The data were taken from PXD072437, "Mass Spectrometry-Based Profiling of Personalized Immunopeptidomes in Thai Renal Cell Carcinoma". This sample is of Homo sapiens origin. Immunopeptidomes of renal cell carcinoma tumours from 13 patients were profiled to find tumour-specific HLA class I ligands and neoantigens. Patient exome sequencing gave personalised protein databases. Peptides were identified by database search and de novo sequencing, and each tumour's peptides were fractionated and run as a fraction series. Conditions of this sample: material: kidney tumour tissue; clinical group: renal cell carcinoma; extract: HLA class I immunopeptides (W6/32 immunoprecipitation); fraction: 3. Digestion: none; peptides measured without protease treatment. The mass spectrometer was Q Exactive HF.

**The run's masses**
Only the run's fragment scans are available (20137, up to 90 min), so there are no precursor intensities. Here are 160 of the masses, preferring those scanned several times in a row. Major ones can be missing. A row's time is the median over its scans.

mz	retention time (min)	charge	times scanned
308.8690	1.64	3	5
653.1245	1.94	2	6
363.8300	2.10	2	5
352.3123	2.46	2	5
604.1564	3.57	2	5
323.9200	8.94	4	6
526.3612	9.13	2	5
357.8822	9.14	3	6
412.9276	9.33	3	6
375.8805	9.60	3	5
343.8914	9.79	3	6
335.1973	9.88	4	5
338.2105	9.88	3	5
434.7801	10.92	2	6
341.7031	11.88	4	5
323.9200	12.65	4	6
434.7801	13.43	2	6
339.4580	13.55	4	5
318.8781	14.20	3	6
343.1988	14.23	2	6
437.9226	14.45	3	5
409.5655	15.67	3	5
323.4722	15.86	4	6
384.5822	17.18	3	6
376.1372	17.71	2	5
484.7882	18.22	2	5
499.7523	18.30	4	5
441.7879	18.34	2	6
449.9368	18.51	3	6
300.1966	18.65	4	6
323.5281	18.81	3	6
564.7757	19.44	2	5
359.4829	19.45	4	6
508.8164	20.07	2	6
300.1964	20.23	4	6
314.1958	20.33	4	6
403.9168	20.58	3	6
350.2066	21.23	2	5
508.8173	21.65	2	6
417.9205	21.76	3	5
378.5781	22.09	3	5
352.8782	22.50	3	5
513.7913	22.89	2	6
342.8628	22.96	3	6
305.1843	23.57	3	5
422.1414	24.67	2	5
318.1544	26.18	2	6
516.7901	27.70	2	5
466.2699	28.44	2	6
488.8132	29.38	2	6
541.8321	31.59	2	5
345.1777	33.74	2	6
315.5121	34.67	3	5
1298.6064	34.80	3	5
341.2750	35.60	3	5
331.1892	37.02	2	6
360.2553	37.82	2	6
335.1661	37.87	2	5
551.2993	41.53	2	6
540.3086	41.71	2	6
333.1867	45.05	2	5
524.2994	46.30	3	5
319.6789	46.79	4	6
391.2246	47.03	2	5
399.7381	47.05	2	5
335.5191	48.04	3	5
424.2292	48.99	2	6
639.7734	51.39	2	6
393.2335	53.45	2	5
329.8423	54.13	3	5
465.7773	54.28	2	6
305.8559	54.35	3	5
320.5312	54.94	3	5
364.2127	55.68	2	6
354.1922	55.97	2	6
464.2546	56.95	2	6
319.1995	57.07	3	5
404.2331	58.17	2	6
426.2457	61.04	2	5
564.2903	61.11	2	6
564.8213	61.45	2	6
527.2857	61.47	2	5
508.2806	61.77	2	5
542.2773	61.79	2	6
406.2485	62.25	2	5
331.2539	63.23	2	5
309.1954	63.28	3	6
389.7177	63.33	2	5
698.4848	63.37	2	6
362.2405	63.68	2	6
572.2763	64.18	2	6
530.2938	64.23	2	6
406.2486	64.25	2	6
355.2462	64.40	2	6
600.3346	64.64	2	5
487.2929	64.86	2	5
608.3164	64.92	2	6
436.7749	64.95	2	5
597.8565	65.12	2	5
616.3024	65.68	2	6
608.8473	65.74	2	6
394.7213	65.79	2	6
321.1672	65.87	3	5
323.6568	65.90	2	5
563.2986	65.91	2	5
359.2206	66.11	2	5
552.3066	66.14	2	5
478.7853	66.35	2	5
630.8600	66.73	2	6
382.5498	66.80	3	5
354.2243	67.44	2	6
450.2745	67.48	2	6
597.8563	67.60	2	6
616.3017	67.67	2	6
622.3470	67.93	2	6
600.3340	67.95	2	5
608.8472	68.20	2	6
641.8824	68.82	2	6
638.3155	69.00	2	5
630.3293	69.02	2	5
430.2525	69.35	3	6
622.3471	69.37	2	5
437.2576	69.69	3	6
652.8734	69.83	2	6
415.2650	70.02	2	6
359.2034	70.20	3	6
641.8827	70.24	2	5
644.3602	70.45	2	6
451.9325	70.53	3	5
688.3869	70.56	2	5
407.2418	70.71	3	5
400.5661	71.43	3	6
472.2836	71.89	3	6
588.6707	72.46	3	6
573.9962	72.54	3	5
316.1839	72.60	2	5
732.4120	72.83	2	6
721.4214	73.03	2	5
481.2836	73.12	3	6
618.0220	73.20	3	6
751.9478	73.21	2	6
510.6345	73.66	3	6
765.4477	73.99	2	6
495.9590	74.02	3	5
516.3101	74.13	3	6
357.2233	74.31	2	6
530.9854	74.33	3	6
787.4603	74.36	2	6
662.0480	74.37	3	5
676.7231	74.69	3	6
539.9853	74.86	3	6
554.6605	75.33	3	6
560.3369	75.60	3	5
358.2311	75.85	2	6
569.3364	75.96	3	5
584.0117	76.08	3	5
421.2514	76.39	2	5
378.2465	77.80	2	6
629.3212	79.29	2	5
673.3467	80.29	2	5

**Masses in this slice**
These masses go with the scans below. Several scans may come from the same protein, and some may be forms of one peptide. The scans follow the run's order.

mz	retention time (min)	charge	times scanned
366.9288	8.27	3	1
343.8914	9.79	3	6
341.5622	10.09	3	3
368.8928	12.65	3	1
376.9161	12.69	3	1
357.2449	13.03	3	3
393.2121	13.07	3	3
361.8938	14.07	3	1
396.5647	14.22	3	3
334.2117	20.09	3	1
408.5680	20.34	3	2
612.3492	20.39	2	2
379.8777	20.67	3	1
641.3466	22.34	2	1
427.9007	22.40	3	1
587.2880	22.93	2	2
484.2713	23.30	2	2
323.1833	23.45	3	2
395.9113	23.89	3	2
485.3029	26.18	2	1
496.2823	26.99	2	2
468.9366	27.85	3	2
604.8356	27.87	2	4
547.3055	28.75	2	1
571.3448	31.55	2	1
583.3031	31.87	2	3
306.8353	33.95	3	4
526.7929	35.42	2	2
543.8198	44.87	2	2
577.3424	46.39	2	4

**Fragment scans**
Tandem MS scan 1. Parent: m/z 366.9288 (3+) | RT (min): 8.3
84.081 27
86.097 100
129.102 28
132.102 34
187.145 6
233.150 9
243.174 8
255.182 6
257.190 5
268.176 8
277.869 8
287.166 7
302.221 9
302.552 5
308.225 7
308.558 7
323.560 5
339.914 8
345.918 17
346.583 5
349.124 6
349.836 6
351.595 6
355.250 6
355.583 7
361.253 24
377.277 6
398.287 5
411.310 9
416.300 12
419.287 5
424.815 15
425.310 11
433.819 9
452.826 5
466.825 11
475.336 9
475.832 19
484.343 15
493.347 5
Annotated peaks: Imm-L/I (86.097); y1 (132.102); Imm-K-NH3 (84.081); prec-NH3(3+) (361.253); b8-NH3(2+) (475.832); b7-H2O(2+) (424.815); b8(2+) (484.343); b7-NH3(2+) (425.310); b7(2+) (433.819); b8-H2O(2+) (475.336); y2 (233.150); b2-NH3 (268.176); b4-NH3(2+) (255.182); b6(2+) (377.277); b3 (398.287)
Top candidate: KRLKVKLTI (95%)
From: 60S ribosomal export protein NMD3 (NMD3, Q96D46)

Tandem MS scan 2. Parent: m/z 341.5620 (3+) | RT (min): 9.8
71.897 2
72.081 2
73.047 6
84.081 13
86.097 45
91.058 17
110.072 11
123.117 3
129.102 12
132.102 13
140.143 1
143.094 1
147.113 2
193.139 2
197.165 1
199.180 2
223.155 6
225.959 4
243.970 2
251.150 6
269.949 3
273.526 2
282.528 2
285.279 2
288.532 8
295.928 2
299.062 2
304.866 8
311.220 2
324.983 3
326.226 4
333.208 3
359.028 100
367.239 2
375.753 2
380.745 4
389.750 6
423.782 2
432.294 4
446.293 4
Annotated peaks: Imm-L/I (86.097); y1 (132.102); Imm-K-NH3 (84.081); Imm-H (110.072); b7(2+) (389.750); a2 (223.155); b2 (251.150); b8(2+) (446.293); b7-H2O(2+) (380.745); b6(2+) (333.208)
Top candidate: HIKSAKLLI (95%)
From: Utrophin (UTRN, P46939)

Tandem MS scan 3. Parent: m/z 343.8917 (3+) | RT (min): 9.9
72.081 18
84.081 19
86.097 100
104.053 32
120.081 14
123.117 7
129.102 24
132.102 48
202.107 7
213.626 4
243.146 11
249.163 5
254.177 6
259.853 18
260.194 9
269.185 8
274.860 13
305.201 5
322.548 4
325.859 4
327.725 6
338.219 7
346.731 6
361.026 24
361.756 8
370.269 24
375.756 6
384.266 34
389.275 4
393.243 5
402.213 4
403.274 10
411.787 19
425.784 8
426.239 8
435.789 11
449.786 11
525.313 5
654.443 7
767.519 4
Annotated peaks: Imm-L/I (86.097); y1 (132.102); b7(2+) (384.266); Imm-M (104.053); Imm-K-NH3 (84.081); b8(2+) (449.786); prec-NH3(3+) (338.219); b6 (654.443); b6(2+) (327.725); b7-NH3(2+) (375.756); b7 (767.519)
Top candidate: KRLKGALML (90%)
From: Apoptotic chromatin condensation inducer in the nucleus (ACIN1, Q9UKV3)

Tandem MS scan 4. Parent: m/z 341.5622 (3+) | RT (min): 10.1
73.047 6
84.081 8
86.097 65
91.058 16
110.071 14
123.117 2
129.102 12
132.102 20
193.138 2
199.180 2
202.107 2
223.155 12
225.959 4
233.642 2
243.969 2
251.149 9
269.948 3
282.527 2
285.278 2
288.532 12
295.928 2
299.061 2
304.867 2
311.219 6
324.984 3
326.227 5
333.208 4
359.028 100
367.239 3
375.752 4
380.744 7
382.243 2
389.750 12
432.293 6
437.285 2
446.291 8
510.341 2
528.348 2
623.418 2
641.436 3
Same precursor as scan 2 and at about the same time. The peaks in common include that scan's b2, b6(2+), b7(2+), b8(2+) and y1.
Annotated peaks: Imm-L/I (86.097); y1 (132.102); Imm-H (110.071); a2 (223.155); b7(2+) (389.750); b2 (251.149); b8(2+) (446.291); Imm-K-NH3 (84.081); b7-H2O(2+) (380.744); b6(2+) (333.208); b8-H2O(2+) (437.285); b4(2+) (233.642)
Top candidate: HIKSAKLLI (98%)
From: Utrophin (UTRN, P46939)

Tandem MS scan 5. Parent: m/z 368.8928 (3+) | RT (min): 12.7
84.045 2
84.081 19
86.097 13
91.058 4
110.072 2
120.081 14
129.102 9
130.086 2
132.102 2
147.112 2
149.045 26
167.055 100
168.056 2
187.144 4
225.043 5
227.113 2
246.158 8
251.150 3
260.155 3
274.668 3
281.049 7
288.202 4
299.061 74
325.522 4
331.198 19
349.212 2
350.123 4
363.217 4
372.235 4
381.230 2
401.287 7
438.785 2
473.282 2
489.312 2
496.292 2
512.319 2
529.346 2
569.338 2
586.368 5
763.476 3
Annotated peaks: Imm-K-NH3 (84.081); Imm-F (120.081); Imm-L/I (86.097); y3 (401.287); y5 (586.368); prec-NH3(3+) (363.217); y2 (288.202); b3 (372.235); b4-H2O(2+) (251.150); b4(2+) (260.155); y4 (529.346); Imm-Q-NH3 (84.045); b2-NH3 (227.113); y4-NH3 (512.319); y1 (132.102); y5-NH3 (569.338)
Top candidate: SRKFGQLRL (99%)
From: Testis-specific Y-encoded-like protein 5 (TSPYL5, Q86VY4)

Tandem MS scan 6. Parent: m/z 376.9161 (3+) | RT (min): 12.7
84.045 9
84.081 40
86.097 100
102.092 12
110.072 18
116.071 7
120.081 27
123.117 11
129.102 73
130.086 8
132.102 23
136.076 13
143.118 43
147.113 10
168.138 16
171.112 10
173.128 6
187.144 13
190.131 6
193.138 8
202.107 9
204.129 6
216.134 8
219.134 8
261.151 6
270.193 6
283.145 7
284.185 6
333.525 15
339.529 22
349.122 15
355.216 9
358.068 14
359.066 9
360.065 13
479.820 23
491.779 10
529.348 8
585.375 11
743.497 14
Annotated peaks: Imm-L/I (86.097); y1-H2O (129.102); a2 (143.118); Imm-K-NH3 (84.081); y8(2+) (479.820); y6 (743.497); y3(2+) (187.144); b2 (171.112); y1 (147.113); Imm-E-H2O (84.045); y1-NH3 (130.086); y9(2+) (529.348)
Top candidate: AVSKLEKLLK (98%)
From: Pericentrin (PCNT, O95613)

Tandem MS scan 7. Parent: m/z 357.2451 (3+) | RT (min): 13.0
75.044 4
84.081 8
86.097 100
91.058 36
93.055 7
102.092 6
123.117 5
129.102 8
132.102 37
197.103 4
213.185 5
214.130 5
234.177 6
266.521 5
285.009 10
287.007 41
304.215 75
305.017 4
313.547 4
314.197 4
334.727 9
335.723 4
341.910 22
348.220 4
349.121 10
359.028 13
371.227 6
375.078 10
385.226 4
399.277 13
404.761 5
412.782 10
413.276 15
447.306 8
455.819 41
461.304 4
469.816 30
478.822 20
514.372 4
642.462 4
Annotated peaks: Imm-L/I (86.097); y1 (132.102); b8(2+) (469.816); b7(2+) (413.276); Imm-K-NH3 (84.081); b2 (214.130); b7-NH3(2+) (404.761); b2-NH3 (197.103); b8-NH3(2+) (461.304); y4 (514.372); b6-NH3(2+) (348.220); y5 (642.462)
Top candidate: GRITKRLLL (99%)
From: N-terminal Xaa-Pro-Lys N-methyltransferase 1 (NTMT1, Q9BV86)

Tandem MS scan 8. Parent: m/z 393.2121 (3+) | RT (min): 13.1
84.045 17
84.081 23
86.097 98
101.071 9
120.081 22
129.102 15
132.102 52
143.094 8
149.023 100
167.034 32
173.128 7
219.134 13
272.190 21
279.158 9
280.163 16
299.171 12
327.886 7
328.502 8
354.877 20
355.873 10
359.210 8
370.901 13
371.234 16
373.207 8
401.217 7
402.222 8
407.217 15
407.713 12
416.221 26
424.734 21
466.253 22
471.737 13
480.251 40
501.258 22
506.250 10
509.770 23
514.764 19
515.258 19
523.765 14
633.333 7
Annotated peaks: Imm-L/I (86.097); y1 (132.102); b7(2+) (480.251); b6(2+) (416.221); Imm-F (120.081); b8-NH3(2+) (515.258); b8-H2O(2+) (514.764); Imm-Q-NH3 (84.045); b6-H2O(2+) (407.217); b8(2+) (523.765); y2 (219.134); b7-NH3(2+) (471.737); b4(2+) (299.171); Imm-Q (101.071)
Top candidate: RRFHFSQSL (95%)
From: FAS-associated factor 2 (FAF2, Q96CS3)

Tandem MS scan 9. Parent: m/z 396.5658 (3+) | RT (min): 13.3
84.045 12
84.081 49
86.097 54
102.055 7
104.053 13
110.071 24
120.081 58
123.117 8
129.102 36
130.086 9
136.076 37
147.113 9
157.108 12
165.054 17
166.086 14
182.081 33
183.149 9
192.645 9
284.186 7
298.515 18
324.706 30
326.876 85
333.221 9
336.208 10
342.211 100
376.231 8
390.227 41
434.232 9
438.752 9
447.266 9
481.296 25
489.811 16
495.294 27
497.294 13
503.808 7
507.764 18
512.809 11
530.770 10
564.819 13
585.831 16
Annotated peaks: Imm-L/I (86.097); b6-NH3(2+) (390.227); Imm-Y (136.076); y1 (182.081); b5-NH3(2+) (324.706); b8-NH3(2+) (495.294); Imm-M (104.053); b2(2+) (157.108); b7(2+) (447.266); b5(2+) (333.221); b7-NH3(2+) (438.752); b8(2+) (503.808)
Top candidate: RRVPRMPIY (95%)
From: Paladin (PALD1, Q9ULE6)

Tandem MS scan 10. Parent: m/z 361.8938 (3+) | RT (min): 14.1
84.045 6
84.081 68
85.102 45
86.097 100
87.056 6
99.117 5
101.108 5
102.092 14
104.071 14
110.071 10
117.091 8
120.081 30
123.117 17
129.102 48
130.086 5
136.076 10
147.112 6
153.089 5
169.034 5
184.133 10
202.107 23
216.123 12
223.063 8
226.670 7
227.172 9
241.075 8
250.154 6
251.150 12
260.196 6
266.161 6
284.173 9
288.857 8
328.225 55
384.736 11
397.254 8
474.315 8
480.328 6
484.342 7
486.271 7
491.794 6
Annotated peaks: Imm-L/I (86.097); Imm-K-NH3 (84.081); y1-H2O (129.102); Imm-F (120.081); Imm-H (110.071); y2 (284.173); y3 (397.254); b4-NH3 (486.271); y2-H2O (266.161); Imm-N (87.056); y1 (147.112); y1-NH3 (130.086); a1 (101.108)
Top candidate: KLFNAIIHK (90%)
From: Dystonin (DST, Q03001)

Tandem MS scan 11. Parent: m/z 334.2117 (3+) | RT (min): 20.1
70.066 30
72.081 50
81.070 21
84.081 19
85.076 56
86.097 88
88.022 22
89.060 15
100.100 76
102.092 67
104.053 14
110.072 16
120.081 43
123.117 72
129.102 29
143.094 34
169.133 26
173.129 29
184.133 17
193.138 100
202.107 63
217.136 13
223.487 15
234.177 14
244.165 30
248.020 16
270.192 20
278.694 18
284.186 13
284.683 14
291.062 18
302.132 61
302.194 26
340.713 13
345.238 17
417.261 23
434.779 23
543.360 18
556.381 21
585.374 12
Annotated peaks: Imm-L/I (86.097); Imm-P (70.066); y1-H2O (129.102); y5 (556.381); Imm-K-NH3 (84.081); y5(2+) (278.694); Imm-M (104.053); a2 (217.136)
Top candidate: LMSLPIAKK (60%)
From: Bombesin receptor-activated protein C6orf89 (C6orf89, Q6UWU4), if the peptide is right

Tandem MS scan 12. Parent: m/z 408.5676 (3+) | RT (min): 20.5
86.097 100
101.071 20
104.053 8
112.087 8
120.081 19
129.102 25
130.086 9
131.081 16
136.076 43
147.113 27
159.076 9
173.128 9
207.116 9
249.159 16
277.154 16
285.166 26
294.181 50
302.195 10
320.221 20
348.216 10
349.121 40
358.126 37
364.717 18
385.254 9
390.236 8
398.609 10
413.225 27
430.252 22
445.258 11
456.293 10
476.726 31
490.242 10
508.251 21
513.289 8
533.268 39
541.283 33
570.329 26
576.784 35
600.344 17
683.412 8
Annotated peaks: Imm-L/I (86.097); y2 (294.181); Imm-Y (136.076); internal QQLY (533.268); b4 (541.283); b3 (413.225); y1 (147.113); y4 (570.329); b2 (285.166); y1-H2O (129.102); Imm-Q (101.071); Imm-F (120.081); y2-NH3 (277.154); y1-NH3 (130.086); b3(2+) (207.116); Imm-R-NH3 (112.087); a4 (513.289); y3-NH3 (390.236); y5 (683.412)
Top candidate: RQQQLYIFK (99%)
From: Matrix metalloproteinase-28 (MMP28, Q9H239)

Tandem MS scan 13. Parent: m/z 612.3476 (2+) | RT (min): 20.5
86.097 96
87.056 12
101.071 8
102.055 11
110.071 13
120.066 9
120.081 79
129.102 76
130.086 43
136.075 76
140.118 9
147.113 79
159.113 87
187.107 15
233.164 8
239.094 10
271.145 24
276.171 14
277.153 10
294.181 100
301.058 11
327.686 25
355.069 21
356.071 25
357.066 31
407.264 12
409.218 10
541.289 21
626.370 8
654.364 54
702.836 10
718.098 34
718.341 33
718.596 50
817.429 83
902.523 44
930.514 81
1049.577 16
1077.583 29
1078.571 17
Annotated peaks: y2 (294.181); Imm-L/I (86.097); b6 (817.429); b7 (930.514); y1 (147.113); Imm-F (120.081); y1-H2O (129.102); Imm-Y (136.075); b5 (654.364); a7 (902.523); y1-NH3 (130.086); b8 (1077.583); b5(2+) (327.686); b4(2+) (271.145); y2-H2O (276.171); y3 (407.264); b6(2+) (409.218); y2-NH3 (277.153); a5 (626.370); Imm-Q (101.071)
Top candidate: RQQQLYIFK (99%)
From: Matrix metalloproteinase-28 (MMP28, Q9H239)

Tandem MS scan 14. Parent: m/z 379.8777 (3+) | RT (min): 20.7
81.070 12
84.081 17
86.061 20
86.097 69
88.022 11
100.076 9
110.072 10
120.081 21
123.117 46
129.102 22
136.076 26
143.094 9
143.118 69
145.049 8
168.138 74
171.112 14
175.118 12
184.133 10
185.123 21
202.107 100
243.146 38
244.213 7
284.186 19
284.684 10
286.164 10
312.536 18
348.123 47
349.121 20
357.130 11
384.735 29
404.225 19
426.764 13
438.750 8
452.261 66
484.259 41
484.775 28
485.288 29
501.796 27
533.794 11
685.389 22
Annotated peaks: Imm-L/I (86.097); a2 (143.118); y7-CH4SO(2+) (452.261); y7(2+) (484.259); y8-CH4SO(2+) (501.796); Imm-F (120.081); y3 (404.225); b2 (171.112); y1 (175.118); y8(2+) (533.794)
Top candidate: AVM(+15.99)RFLTQR (98%)
From: Amine oxidase [copper-containing] 2 (AOC2, O75106) (or a close relative)

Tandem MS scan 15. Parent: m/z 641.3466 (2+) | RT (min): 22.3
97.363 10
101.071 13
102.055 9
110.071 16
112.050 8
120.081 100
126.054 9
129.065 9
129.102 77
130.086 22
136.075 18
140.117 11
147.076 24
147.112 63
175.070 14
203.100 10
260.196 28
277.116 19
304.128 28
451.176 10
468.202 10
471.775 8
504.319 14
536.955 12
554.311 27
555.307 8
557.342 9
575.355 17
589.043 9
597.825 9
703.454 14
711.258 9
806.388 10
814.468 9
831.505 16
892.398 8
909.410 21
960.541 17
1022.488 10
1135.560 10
Annotated peaks: Imm-F (120.081); y1-H2O (129.102); y1 (147.112); b3-H2O (304.128); y2 (260.196); y9(2+) (554.311); a2 (147.076); y1-NH3 (130.086); b8 (909.410); internal FE (277.116); y5 (575.355); y8 (960.541); y7 (831.505); b2 (175.070); y4 (504.319); y6 (703.454); Imm-Q (101.071); b10 (1135.560); b4 (451.176); b9 (1022.488); y10(2+) (597.825); y7-NH3 (814.468); Imm-E (102.055); y8-H2O(2+) (471.775)
Top candidate: SSFEQKAMLLK (99%)
From: Protein DOP1B (DOP1B, Q9Y3R5)

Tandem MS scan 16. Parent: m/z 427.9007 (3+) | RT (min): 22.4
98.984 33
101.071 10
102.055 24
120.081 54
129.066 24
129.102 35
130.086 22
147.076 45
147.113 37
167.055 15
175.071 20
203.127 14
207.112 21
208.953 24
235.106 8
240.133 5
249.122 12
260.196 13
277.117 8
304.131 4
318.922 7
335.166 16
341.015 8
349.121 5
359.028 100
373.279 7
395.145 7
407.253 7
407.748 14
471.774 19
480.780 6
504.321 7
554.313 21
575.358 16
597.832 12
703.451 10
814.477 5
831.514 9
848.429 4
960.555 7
The same neutral mass as scan 15, at another charge and at about the same time. The peaks in common include that scan's y2, y4, y5, y6, y7, y8, y9(2+) and y10(2+).
Annotated peaks: Imm-F (120.081); a2 (147.076); y1 (147.113); y1-H2O (129.102); Imm-E (102.055); y1-NH3 (130.086); internal SF-CO (207.112); y9(2+) (554.313); b2 (175.071); y8-H2O(2+) (471.774); y5 (575.358); y7-NH3(2+) (407.748); y2 (260.196); internal FE-CO (249.122); y10(2+) (597.832); y6 (703.451); Imm-Q (101.071); y7 (831.514); internal FE (277.117); internal SF (235.106); y8 (960.555); y3 (373.279); y4 (504.321); y8(2+) (480.780); y7-NH3 (814.477); b3-H2O (304.131)
Top candidate: SSFEQKAMLLK (99%)
From: Protein DOP1B (DOP1B, Q9Y3R5)

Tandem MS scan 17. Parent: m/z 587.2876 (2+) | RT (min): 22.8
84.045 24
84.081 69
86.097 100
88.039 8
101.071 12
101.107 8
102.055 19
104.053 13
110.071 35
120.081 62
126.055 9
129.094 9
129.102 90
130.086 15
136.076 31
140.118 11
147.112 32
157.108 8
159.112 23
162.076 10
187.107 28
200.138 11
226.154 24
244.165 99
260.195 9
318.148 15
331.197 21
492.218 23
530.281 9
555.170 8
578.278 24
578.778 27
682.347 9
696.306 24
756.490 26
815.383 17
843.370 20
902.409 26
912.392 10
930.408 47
Annotated peaks: y2 (244.165); y1-H2O (129.102); Imm-K-NH3 (84.081); Imm-F (120.081); b8 (930.408); y1 (147.112); Imm-Y (136.076); prec-NH3(2+) (578.778); a8 (902.409); y2-H2O (226.154); b6 (696.306); prec-H2O(2+) (578.278); b4 (492.218); y3 (331.197); b7 (843.370); a7 (815.383); y1-NH3 (130.086); b8-H2O (912.392); y6 (682.347); Imm-K (101.107); Imm-D (88.039)
Top candidate: RGYDGFFSPK (99%)
From: CCR4-NOT transcription complex subunit 6-like (CNOT6L, Q96LI5)

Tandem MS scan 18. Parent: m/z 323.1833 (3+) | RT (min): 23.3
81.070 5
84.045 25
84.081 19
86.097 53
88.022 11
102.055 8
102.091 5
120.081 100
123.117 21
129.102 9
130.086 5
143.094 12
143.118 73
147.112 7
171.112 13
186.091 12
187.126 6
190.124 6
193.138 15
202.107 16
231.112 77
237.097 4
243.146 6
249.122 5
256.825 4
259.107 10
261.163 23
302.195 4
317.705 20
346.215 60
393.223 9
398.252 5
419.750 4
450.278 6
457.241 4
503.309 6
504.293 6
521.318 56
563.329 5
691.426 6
Annotated peaks: Imm-F (120.081); internal GL-CO (143.118); y6(2+) (346.215); y4 (521.318); Imm-L/I (86.097); Imm-E-H2O (84.045); y4(2+) (261.163); y5(2+) (317.705); Imm-K-NH3 (84.081); internal GL (171.112); b2-H2O (259.107); y1-H2O (129.102); a1 (102.055); y1 (147.112); y4-H2O (503.309); y4-NH3 (504.293); y6 (691.426); y3 (450.278); y1-NH3 (130.086); a2 (249.122); internal GLAR (398.252); y7(2+) (419.750)
Top candidate: EFGLARFK (99%)
From: PRELI domain-containing protein 1, mitochondrial (PRELID1, Q9Y255)

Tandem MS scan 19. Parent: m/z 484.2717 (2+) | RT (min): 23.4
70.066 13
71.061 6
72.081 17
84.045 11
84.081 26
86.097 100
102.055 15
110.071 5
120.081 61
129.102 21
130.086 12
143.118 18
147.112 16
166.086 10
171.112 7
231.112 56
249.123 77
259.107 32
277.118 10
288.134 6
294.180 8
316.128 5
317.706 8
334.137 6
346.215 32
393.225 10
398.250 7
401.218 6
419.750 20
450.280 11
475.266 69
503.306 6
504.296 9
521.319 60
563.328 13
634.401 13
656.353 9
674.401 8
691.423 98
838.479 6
The same neutral mass as scan 18, in a different charge state and at about the same time. Recurring here: scan 18's y1, y3, y4, y5(2+), y6, y6(2+) and y7(2+).
Annotated peaks: Imm-L/I (86.097); y6 (691.423); a2 (249.123); prec-H2O(2+) (475.266); Imm-F (120.081); y4 (521.319); b2-H2O (259.107); y6(2+) (346.215); Imm-K-NH3 (84.081); y1-H2O (129.102); y7(2+) (419.750); internal GL-CO (143.118); y1 (147.112); a1 (102.055); y5 (634.401); y1-NH3 (130.086); y3 (450.280); Imm-E-H2O (84.045); b2 (277.118); y4-NH3 (504.296); b6-H2O (656.353); y6-NH3 (674.401); y2 (294.180); y5(2+) (317.706); internal GL (171.112); internal GLAR (398.250); y4-H2O (503.306); b3 (334.137); y7 (838.479); b3-H2O (316.128)
Top candidate: EFGLARFK (99%)
From: PRELI domain-containing protein 1, mitochondrial (PRELID1, Q9Y255)

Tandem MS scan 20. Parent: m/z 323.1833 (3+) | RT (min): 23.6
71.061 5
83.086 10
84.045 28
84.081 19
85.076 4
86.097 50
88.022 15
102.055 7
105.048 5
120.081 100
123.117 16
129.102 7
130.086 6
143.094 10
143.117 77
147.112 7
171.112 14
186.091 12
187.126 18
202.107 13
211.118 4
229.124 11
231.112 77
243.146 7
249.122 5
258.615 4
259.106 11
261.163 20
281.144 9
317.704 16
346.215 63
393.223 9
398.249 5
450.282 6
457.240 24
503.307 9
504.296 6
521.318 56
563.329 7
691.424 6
The same precursor as scan 18 and at about the same time. The peaks in common include scan 18's y1, y3, y4, y4(2+), y5(2+), y6 and y6(2+).
Annotated peaks: Imm-F (120.081); internal GL-CO (143.117); y6(2+) (346.215); y4 (521.318); Imm-L/I (86.097); Imm-E-H2O (84.045); y4(2+) (261.163); Imm-K-NH3 (84.081); y5(2+) (317.704); internal GL (171.112); b2-H2O (259.106); y4-H2O (503.307); y1-H2O (129.102); a1 (102.055); y1 (147.112); y1-NH3 (130.086); y6 (691.424); y4-NH3 (504.296); y3 (450.282); a2 (249.122); internal GLAR (398.249)
Top candidate: EFGLARFK (99%)
From: PRELI domain-containing protein 1, mitochondrial (PRELID1, Q9Y255)

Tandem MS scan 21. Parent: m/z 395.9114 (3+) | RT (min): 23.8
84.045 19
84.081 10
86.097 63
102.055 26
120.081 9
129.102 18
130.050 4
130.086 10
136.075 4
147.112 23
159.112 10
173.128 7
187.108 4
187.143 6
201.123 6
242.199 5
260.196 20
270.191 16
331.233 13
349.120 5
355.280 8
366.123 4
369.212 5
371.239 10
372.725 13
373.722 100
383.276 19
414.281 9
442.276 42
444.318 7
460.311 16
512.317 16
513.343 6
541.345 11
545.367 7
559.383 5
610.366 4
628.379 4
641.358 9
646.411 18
Annotated peaks: Imm-L/I (86.097); Imm-E (102.055); y1 (147.112); y2 (260.196); b3 (383.276); Imm-E-H2O (84.045); y1-H2O (129.102); b4 (512.317); b2 (270.191); y3 (331.233); y1-NH3 (130.086); Imm-K-NH3 (84.081); b5 (641.358); a3 (355.280); y5 (545.367); y4 (444.318); a2 (242.199)
Top candidate: RIIEETLALK (99%)
From: Actin-related protein 2/3 complex subunit 2 (ARPC2, O15144)

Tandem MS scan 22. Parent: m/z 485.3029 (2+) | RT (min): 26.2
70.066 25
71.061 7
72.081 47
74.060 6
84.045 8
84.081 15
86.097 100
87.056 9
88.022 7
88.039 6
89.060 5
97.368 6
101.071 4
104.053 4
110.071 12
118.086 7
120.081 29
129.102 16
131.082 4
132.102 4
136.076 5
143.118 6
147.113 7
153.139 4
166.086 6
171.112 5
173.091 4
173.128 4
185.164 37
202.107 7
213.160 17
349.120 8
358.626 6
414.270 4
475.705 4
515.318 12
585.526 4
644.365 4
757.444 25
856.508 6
Annotated peaks: Imm-L/I (86.097); Imm-V (72.081); a2 (185.164); Imm-P (70.066); y7 (757.444); b2 (213.160); y1-H2O (129.102); Imm-K-NH3 (84.081); y5 (515.318); Imm-E-H2O (84.045); y1 (147.113); y8 (856.508); Imm-T (74.060); y6 (644.365); y4 (414.270)
Top candidate: IVIETGPLK (99%)
From: DNA/RNA-binding protein KIN17 (KIN, O60870)

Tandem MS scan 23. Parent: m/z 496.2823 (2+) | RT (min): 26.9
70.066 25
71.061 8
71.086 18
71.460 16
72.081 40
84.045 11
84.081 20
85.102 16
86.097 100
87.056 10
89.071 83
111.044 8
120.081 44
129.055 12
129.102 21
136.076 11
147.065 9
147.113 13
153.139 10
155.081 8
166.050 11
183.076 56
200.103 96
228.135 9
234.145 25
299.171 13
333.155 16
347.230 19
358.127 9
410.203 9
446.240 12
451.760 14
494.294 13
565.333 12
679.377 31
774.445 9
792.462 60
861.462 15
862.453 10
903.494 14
Annotated peaks: Imm-L/I (86.097); b2 (200.103); y7 (792.462); b2-NH3 (183.076); Imm-F (120.081); y6 (679.377); y2 (234.145); y1-H2O (129.102); Imm-K-NH3 (84.081); y3 (347.230); internal NAF (333.155); y8-NH3 (903.494); y8-H2O(2+) (451.760); y4 (494.294); internal LNA (299.171); y1 (147.113); internal LNAF (446.240); y5 (565.333); Imm-Q-NH3 (84.045); Imm-N (87.056); internal LN (228.135); b4-NH3 (410.203); y7-H2O (774.445)
Top candidate: AQLNAFLSK (99%)
From: E3 ubiquitin-protein ligase RNF213 (RNF213, Q63HN8)

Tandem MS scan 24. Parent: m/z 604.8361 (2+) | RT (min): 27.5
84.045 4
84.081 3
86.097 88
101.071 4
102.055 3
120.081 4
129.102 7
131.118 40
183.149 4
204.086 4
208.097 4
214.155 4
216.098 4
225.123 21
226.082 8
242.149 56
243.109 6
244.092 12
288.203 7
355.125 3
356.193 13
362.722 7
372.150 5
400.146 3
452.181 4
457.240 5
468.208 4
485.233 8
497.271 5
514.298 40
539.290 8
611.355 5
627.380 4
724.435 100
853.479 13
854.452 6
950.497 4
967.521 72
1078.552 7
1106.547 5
Annotated peaks: y6 (724.435); Imm-L/I (86.097); y8 (967.521); b2 (242.149); y4 (514.298); b2-NH3 (225.123); b3 (356.193); y7 (853.479); internal NE (244.092); internal NE-H2O (226.082); b4 (485.233); b9(2+) (539.290); y2 (288.203); y6(2+) (362.722); y9-NH3 (1078.552); internal QN (243.109); y4-NH3 (497.271); a4 (457.240); internal QNE (372.150); Imm-Q (101.071); Imm-E-H2O (84.045); y8-NH3 (950.497); b4-NH3 (468.208); internal NE-CO (216.098); y5 (627.380); a2 (214.155); Imm-E (102.055)
Top candidate: LQNEPLPERL (99%)
From: Double-stranded RNA-binding protein Staufen homolog 1 (STAU1, O95793)

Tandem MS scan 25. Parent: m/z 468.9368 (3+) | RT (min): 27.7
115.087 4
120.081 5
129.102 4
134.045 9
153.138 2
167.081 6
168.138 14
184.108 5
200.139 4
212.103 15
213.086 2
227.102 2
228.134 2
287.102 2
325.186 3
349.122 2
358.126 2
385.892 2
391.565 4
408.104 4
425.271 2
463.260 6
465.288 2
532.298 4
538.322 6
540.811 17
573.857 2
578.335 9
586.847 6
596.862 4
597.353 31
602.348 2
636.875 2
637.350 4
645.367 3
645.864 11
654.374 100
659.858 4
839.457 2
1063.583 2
Annotated peaks: y11(2+) (654.374); y10(2+) (597.353); y9(2+) (540.811); b2 (212.103); y11-NH3(2+) (645.864); y1 (134.045); b5 (578.335); b10(2+) (586.847); prec-NH3(3+) (463.260); a2 (184.108); internal NL-CO (200.139); y9-NH3(2+) (532.298); y11-H2O(2+) (645.367); b3 (325.186); b8-NH3(2+) (465.288); internal PE (227.102); internal NL (228.134); y9-NH3 (1063.583)
Top candidate: PNLPRLVRPEVD (99%)
From: Albumin (ALB, P02768)

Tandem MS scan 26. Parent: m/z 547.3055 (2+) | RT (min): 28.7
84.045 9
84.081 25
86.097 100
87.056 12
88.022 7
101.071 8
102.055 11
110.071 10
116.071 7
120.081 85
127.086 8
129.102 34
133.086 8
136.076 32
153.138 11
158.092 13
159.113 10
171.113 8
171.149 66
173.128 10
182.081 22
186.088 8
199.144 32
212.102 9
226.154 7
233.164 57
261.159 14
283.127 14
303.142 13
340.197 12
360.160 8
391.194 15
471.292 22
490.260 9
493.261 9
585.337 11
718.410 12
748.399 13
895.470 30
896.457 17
Annotated peaks: Imm-L/I (86.097); Imm-F (120.081); a2 (171.149); y1-H2O (129.102); b2 (199.144); Imm-Y (136.076); y7 (895.470); Imm-K-NH3 (84.081); y4 (471.292); y6 (748.399); Imm-N (87.056); y5 (585.337); internal NP (212.102)
Top candidate: VVFYNPNLK (98%)
From: Rho-related BTB domain-containing protein 3 (RHOBTB3, O94955)

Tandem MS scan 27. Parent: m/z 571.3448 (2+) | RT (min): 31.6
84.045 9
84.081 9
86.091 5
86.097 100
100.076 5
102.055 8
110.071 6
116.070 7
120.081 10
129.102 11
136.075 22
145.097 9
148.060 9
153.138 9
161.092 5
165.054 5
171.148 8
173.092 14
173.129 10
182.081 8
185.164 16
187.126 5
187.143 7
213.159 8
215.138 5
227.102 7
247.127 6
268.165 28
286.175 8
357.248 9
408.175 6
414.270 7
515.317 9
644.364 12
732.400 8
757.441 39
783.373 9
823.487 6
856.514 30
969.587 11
Against scan 22, this peptide measures about 172.08 Da heavier. Recurring here: that scan's y4, y5, y6, y7 and y8.
Annotated peaks: Imm-L/I (86.097); y7 (757.441); y8 (856.514); b3-H2O (268.165); internal IV-CO (185.164); b2 (173.092); y6 (644.364); y1-H2O (129.102); y9 (969.587); a2 (145.097); Imm-K-NH3 (84.081); Imm-E-H2O (84.045); y5 (515.317); y3 (357.248); b3 (286.175); internal IV (213.159); Imm-E (102.055); y4 (414.270); internal TI-CO (187.143); internal TI (215.138)
Top candidate: ATIVIETGPLK (99%)
From: DNA/RNA-binding protein KIN17 (KIN, O60870)

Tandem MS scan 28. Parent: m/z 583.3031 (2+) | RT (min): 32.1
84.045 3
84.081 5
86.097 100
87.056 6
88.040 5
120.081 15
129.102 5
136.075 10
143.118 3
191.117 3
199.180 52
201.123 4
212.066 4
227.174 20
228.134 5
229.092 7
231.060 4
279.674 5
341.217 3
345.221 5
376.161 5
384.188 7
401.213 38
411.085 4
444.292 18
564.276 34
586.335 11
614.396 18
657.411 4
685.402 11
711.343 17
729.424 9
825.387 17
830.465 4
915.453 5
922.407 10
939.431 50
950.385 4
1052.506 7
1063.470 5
Annotated peaks: Imm-L/I (86.097); a2 (199.180); y7 (939.431); y3 (401.213); y4 (564.276); b2 (227.174); y6 (825.387); y5 (711.343); Imm-F (120.081); y7-NH3 (922.407); Imm-Y (136.075); internal NN (229.092); y8 (1052.506); y3-NH3 (384.188); Imm-N (87.056); internal NNF (376.161); internal LN (228.134); b3 (341.217); Imm-E-H2O (84.045)
Top candidate: LLNNFYPRE (99%)
From: Immunoglobulin kappa constant (IGKC, P01834) (or a close relative)

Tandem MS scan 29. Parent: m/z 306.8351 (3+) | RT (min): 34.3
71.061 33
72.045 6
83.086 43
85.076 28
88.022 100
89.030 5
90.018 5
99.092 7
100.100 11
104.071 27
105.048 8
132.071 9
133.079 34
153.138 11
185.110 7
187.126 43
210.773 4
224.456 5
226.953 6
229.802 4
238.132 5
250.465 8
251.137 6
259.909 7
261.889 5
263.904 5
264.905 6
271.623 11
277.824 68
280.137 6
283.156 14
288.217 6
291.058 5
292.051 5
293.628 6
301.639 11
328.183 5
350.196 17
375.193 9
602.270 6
Annotated peaks: nothing assigned
Top candidate: unassigned

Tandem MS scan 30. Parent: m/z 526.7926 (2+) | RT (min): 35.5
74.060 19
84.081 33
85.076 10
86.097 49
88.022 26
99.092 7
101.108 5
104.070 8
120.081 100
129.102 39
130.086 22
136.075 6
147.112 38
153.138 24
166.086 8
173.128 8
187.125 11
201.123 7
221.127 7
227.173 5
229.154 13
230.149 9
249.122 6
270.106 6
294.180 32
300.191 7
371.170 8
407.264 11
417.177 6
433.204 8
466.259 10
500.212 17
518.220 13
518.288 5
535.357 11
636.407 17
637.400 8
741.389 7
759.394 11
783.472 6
Annotated peaks: Imm-F (120.081); Imm-L/I (86.097); y1-H2O (129.102); y1 (147.112); Imm-K-NH3 (84.081); y2 (294.180); y1-NH3 (130.086); Imm-T (74.060); y5 (636.407); b5-H2O (500.212); b5 (518.220); b7 (759.394); y3 (407.264); y4 (535.357); internal TK (230.149); internal TF-CO (221.127); b7-H2O (741.389); internal TF (249.122); b3 (270.106); b4 (417.177); y6 (783.472); Imm-K (101.108)
Top candidate: (-17.03)-QGTFTKIFK (99%)
From: Tyrosine-protein kinase JAK2 (JAK2, O60674)

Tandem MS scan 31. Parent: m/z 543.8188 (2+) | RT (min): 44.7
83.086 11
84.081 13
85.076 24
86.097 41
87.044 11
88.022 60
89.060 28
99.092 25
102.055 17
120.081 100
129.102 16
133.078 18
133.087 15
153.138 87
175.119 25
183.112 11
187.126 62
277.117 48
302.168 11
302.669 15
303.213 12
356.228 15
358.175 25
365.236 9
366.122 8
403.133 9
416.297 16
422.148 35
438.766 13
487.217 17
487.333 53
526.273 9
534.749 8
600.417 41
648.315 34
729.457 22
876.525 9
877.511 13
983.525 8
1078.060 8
Annotated peaks: Imm-F (120.081); y4 (487.333); internal FE (277.117); y5 (600.417); Imm-L/I (86.097); y1 (175.119); b3 (358.175); y6 (729.457); Imm-E (102.055); b4 (487.217); y3 (416.297); y6-H2O(2+) (356.228); y7(2+) (438.766); Imm-K-NH3 (84.081); y2 (303.213); a2 (183.112); y6(2+) (365.236); y7 (876.525)
Top candidate: (-17.03)-QVFEIALKR (99%)
From: Double-stranded RNA-binding protein Staufen homolog 1 (STAU1, O95793)

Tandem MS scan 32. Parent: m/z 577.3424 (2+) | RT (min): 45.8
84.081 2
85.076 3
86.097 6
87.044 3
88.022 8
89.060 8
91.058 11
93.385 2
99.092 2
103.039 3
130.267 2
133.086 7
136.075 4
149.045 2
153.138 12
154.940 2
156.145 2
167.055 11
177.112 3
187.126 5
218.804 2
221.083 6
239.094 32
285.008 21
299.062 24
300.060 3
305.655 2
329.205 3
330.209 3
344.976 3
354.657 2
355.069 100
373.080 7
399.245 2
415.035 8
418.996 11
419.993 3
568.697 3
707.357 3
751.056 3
Annotated peaks: nothing assigned
Top candidate: unknown

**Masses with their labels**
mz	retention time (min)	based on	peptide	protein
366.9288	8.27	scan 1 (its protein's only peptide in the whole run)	KRLKVKLTI	NMD3 (rests on one peptide)
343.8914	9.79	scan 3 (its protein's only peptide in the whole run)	KRLKGALML	ACIN1 (rests on one peptide)
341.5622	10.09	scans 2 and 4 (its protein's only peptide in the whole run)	HIKSAKLLI	UTRN (rests on one peptide)
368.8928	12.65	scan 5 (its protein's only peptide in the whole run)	SRKFGQLRL	TSPYL5 (rests on one peptide)
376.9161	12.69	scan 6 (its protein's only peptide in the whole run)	AVSKLEKLLK	PCNT (rests on one peptide)
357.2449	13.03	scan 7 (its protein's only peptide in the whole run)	GRITKRLLL	NTMT1 (rests on one peptide)
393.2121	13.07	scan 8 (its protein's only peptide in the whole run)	RRFHFSQSL	FAF2 (rests on one peptide)
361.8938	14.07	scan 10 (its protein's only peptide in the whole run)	KLFNAIIHK	DST (rests on one peptide)
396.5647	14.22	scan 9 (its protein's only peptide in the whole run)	RRVPRMPIY	PALD1 (rests on one peptide)
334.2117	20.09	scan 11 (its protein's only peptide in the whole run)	LMSLPIAKK (uncertain)	C6orf89, if the peptide is right (rests on one peptide)
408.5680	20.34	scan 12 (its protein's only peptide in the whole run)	RQQQLYIFK	MMP28 (rests on one peptide)
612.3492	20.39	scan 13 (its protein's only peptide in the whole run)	RQQQLYIFK	MMP28 (rests on one peptide)
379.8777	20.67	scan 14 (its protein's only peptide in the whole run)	AVM(+15.99)RFLTQR	AOC2 (or a close relative) (rests on one peptide)
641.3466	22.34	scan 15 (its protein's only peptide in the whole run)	SSFEQKAMLLK	DOP1B (rests on one peptide)
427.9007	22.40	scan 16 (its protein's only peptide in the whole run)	SSFEQKAMLLK	DOP1B (rests on one peptide)
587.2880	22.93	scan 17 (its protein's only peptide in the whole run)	RGYDGFFSPK	CNOT6L (rests on one peptide)
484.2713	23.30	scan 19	EFGLARFK	PRELID1
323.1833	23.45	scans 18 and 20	EFGLARFK	PRELID1
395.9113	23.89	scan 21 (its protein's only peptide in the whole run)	RIIEETLALK	ARPC2 (rests on one peptide)
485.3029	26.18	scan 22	IVIETGPLK	KIN
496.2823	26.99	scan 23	AQLNAFLSK	RNF213
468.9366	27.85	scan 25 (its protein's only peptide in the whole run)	PNLPRLVRPEVD	ALB (rests on one peptide)
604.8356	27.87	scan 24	LQNEPLPERL	STAU1
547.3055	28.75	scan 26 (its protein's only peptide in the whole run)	VVFYNPNLK	RHOBTB3 (rests on one peptide)
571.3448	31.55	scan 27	ATIVIETGPLK	KIN
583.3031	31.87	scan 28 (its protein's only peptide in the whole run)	LLNNFYPRE	IGKC (or a close relative) (rests on one peptide)
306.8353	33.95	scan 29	unlabelled	-
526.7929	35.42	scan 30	(-17.03)-QGTFTKIFK	JAK2
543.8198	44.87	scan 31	(-17.03)-QVFEIALKR	STAU1
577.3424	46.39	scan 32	unlabelled	-

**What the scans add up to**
- Scans 22 and 27: 2 peptides of DNA/RNA-binding protein KIN17 (KIN, O60870). These scans cover residues 367-377 of its 393 residues.
- Scans 24 and 31: 2 peptides of Double-stranded RNA-binding protein Staufen homolog 1 (STAU1, O95793). These scans cover residues 160-169 and 188-196 of its 577 residues.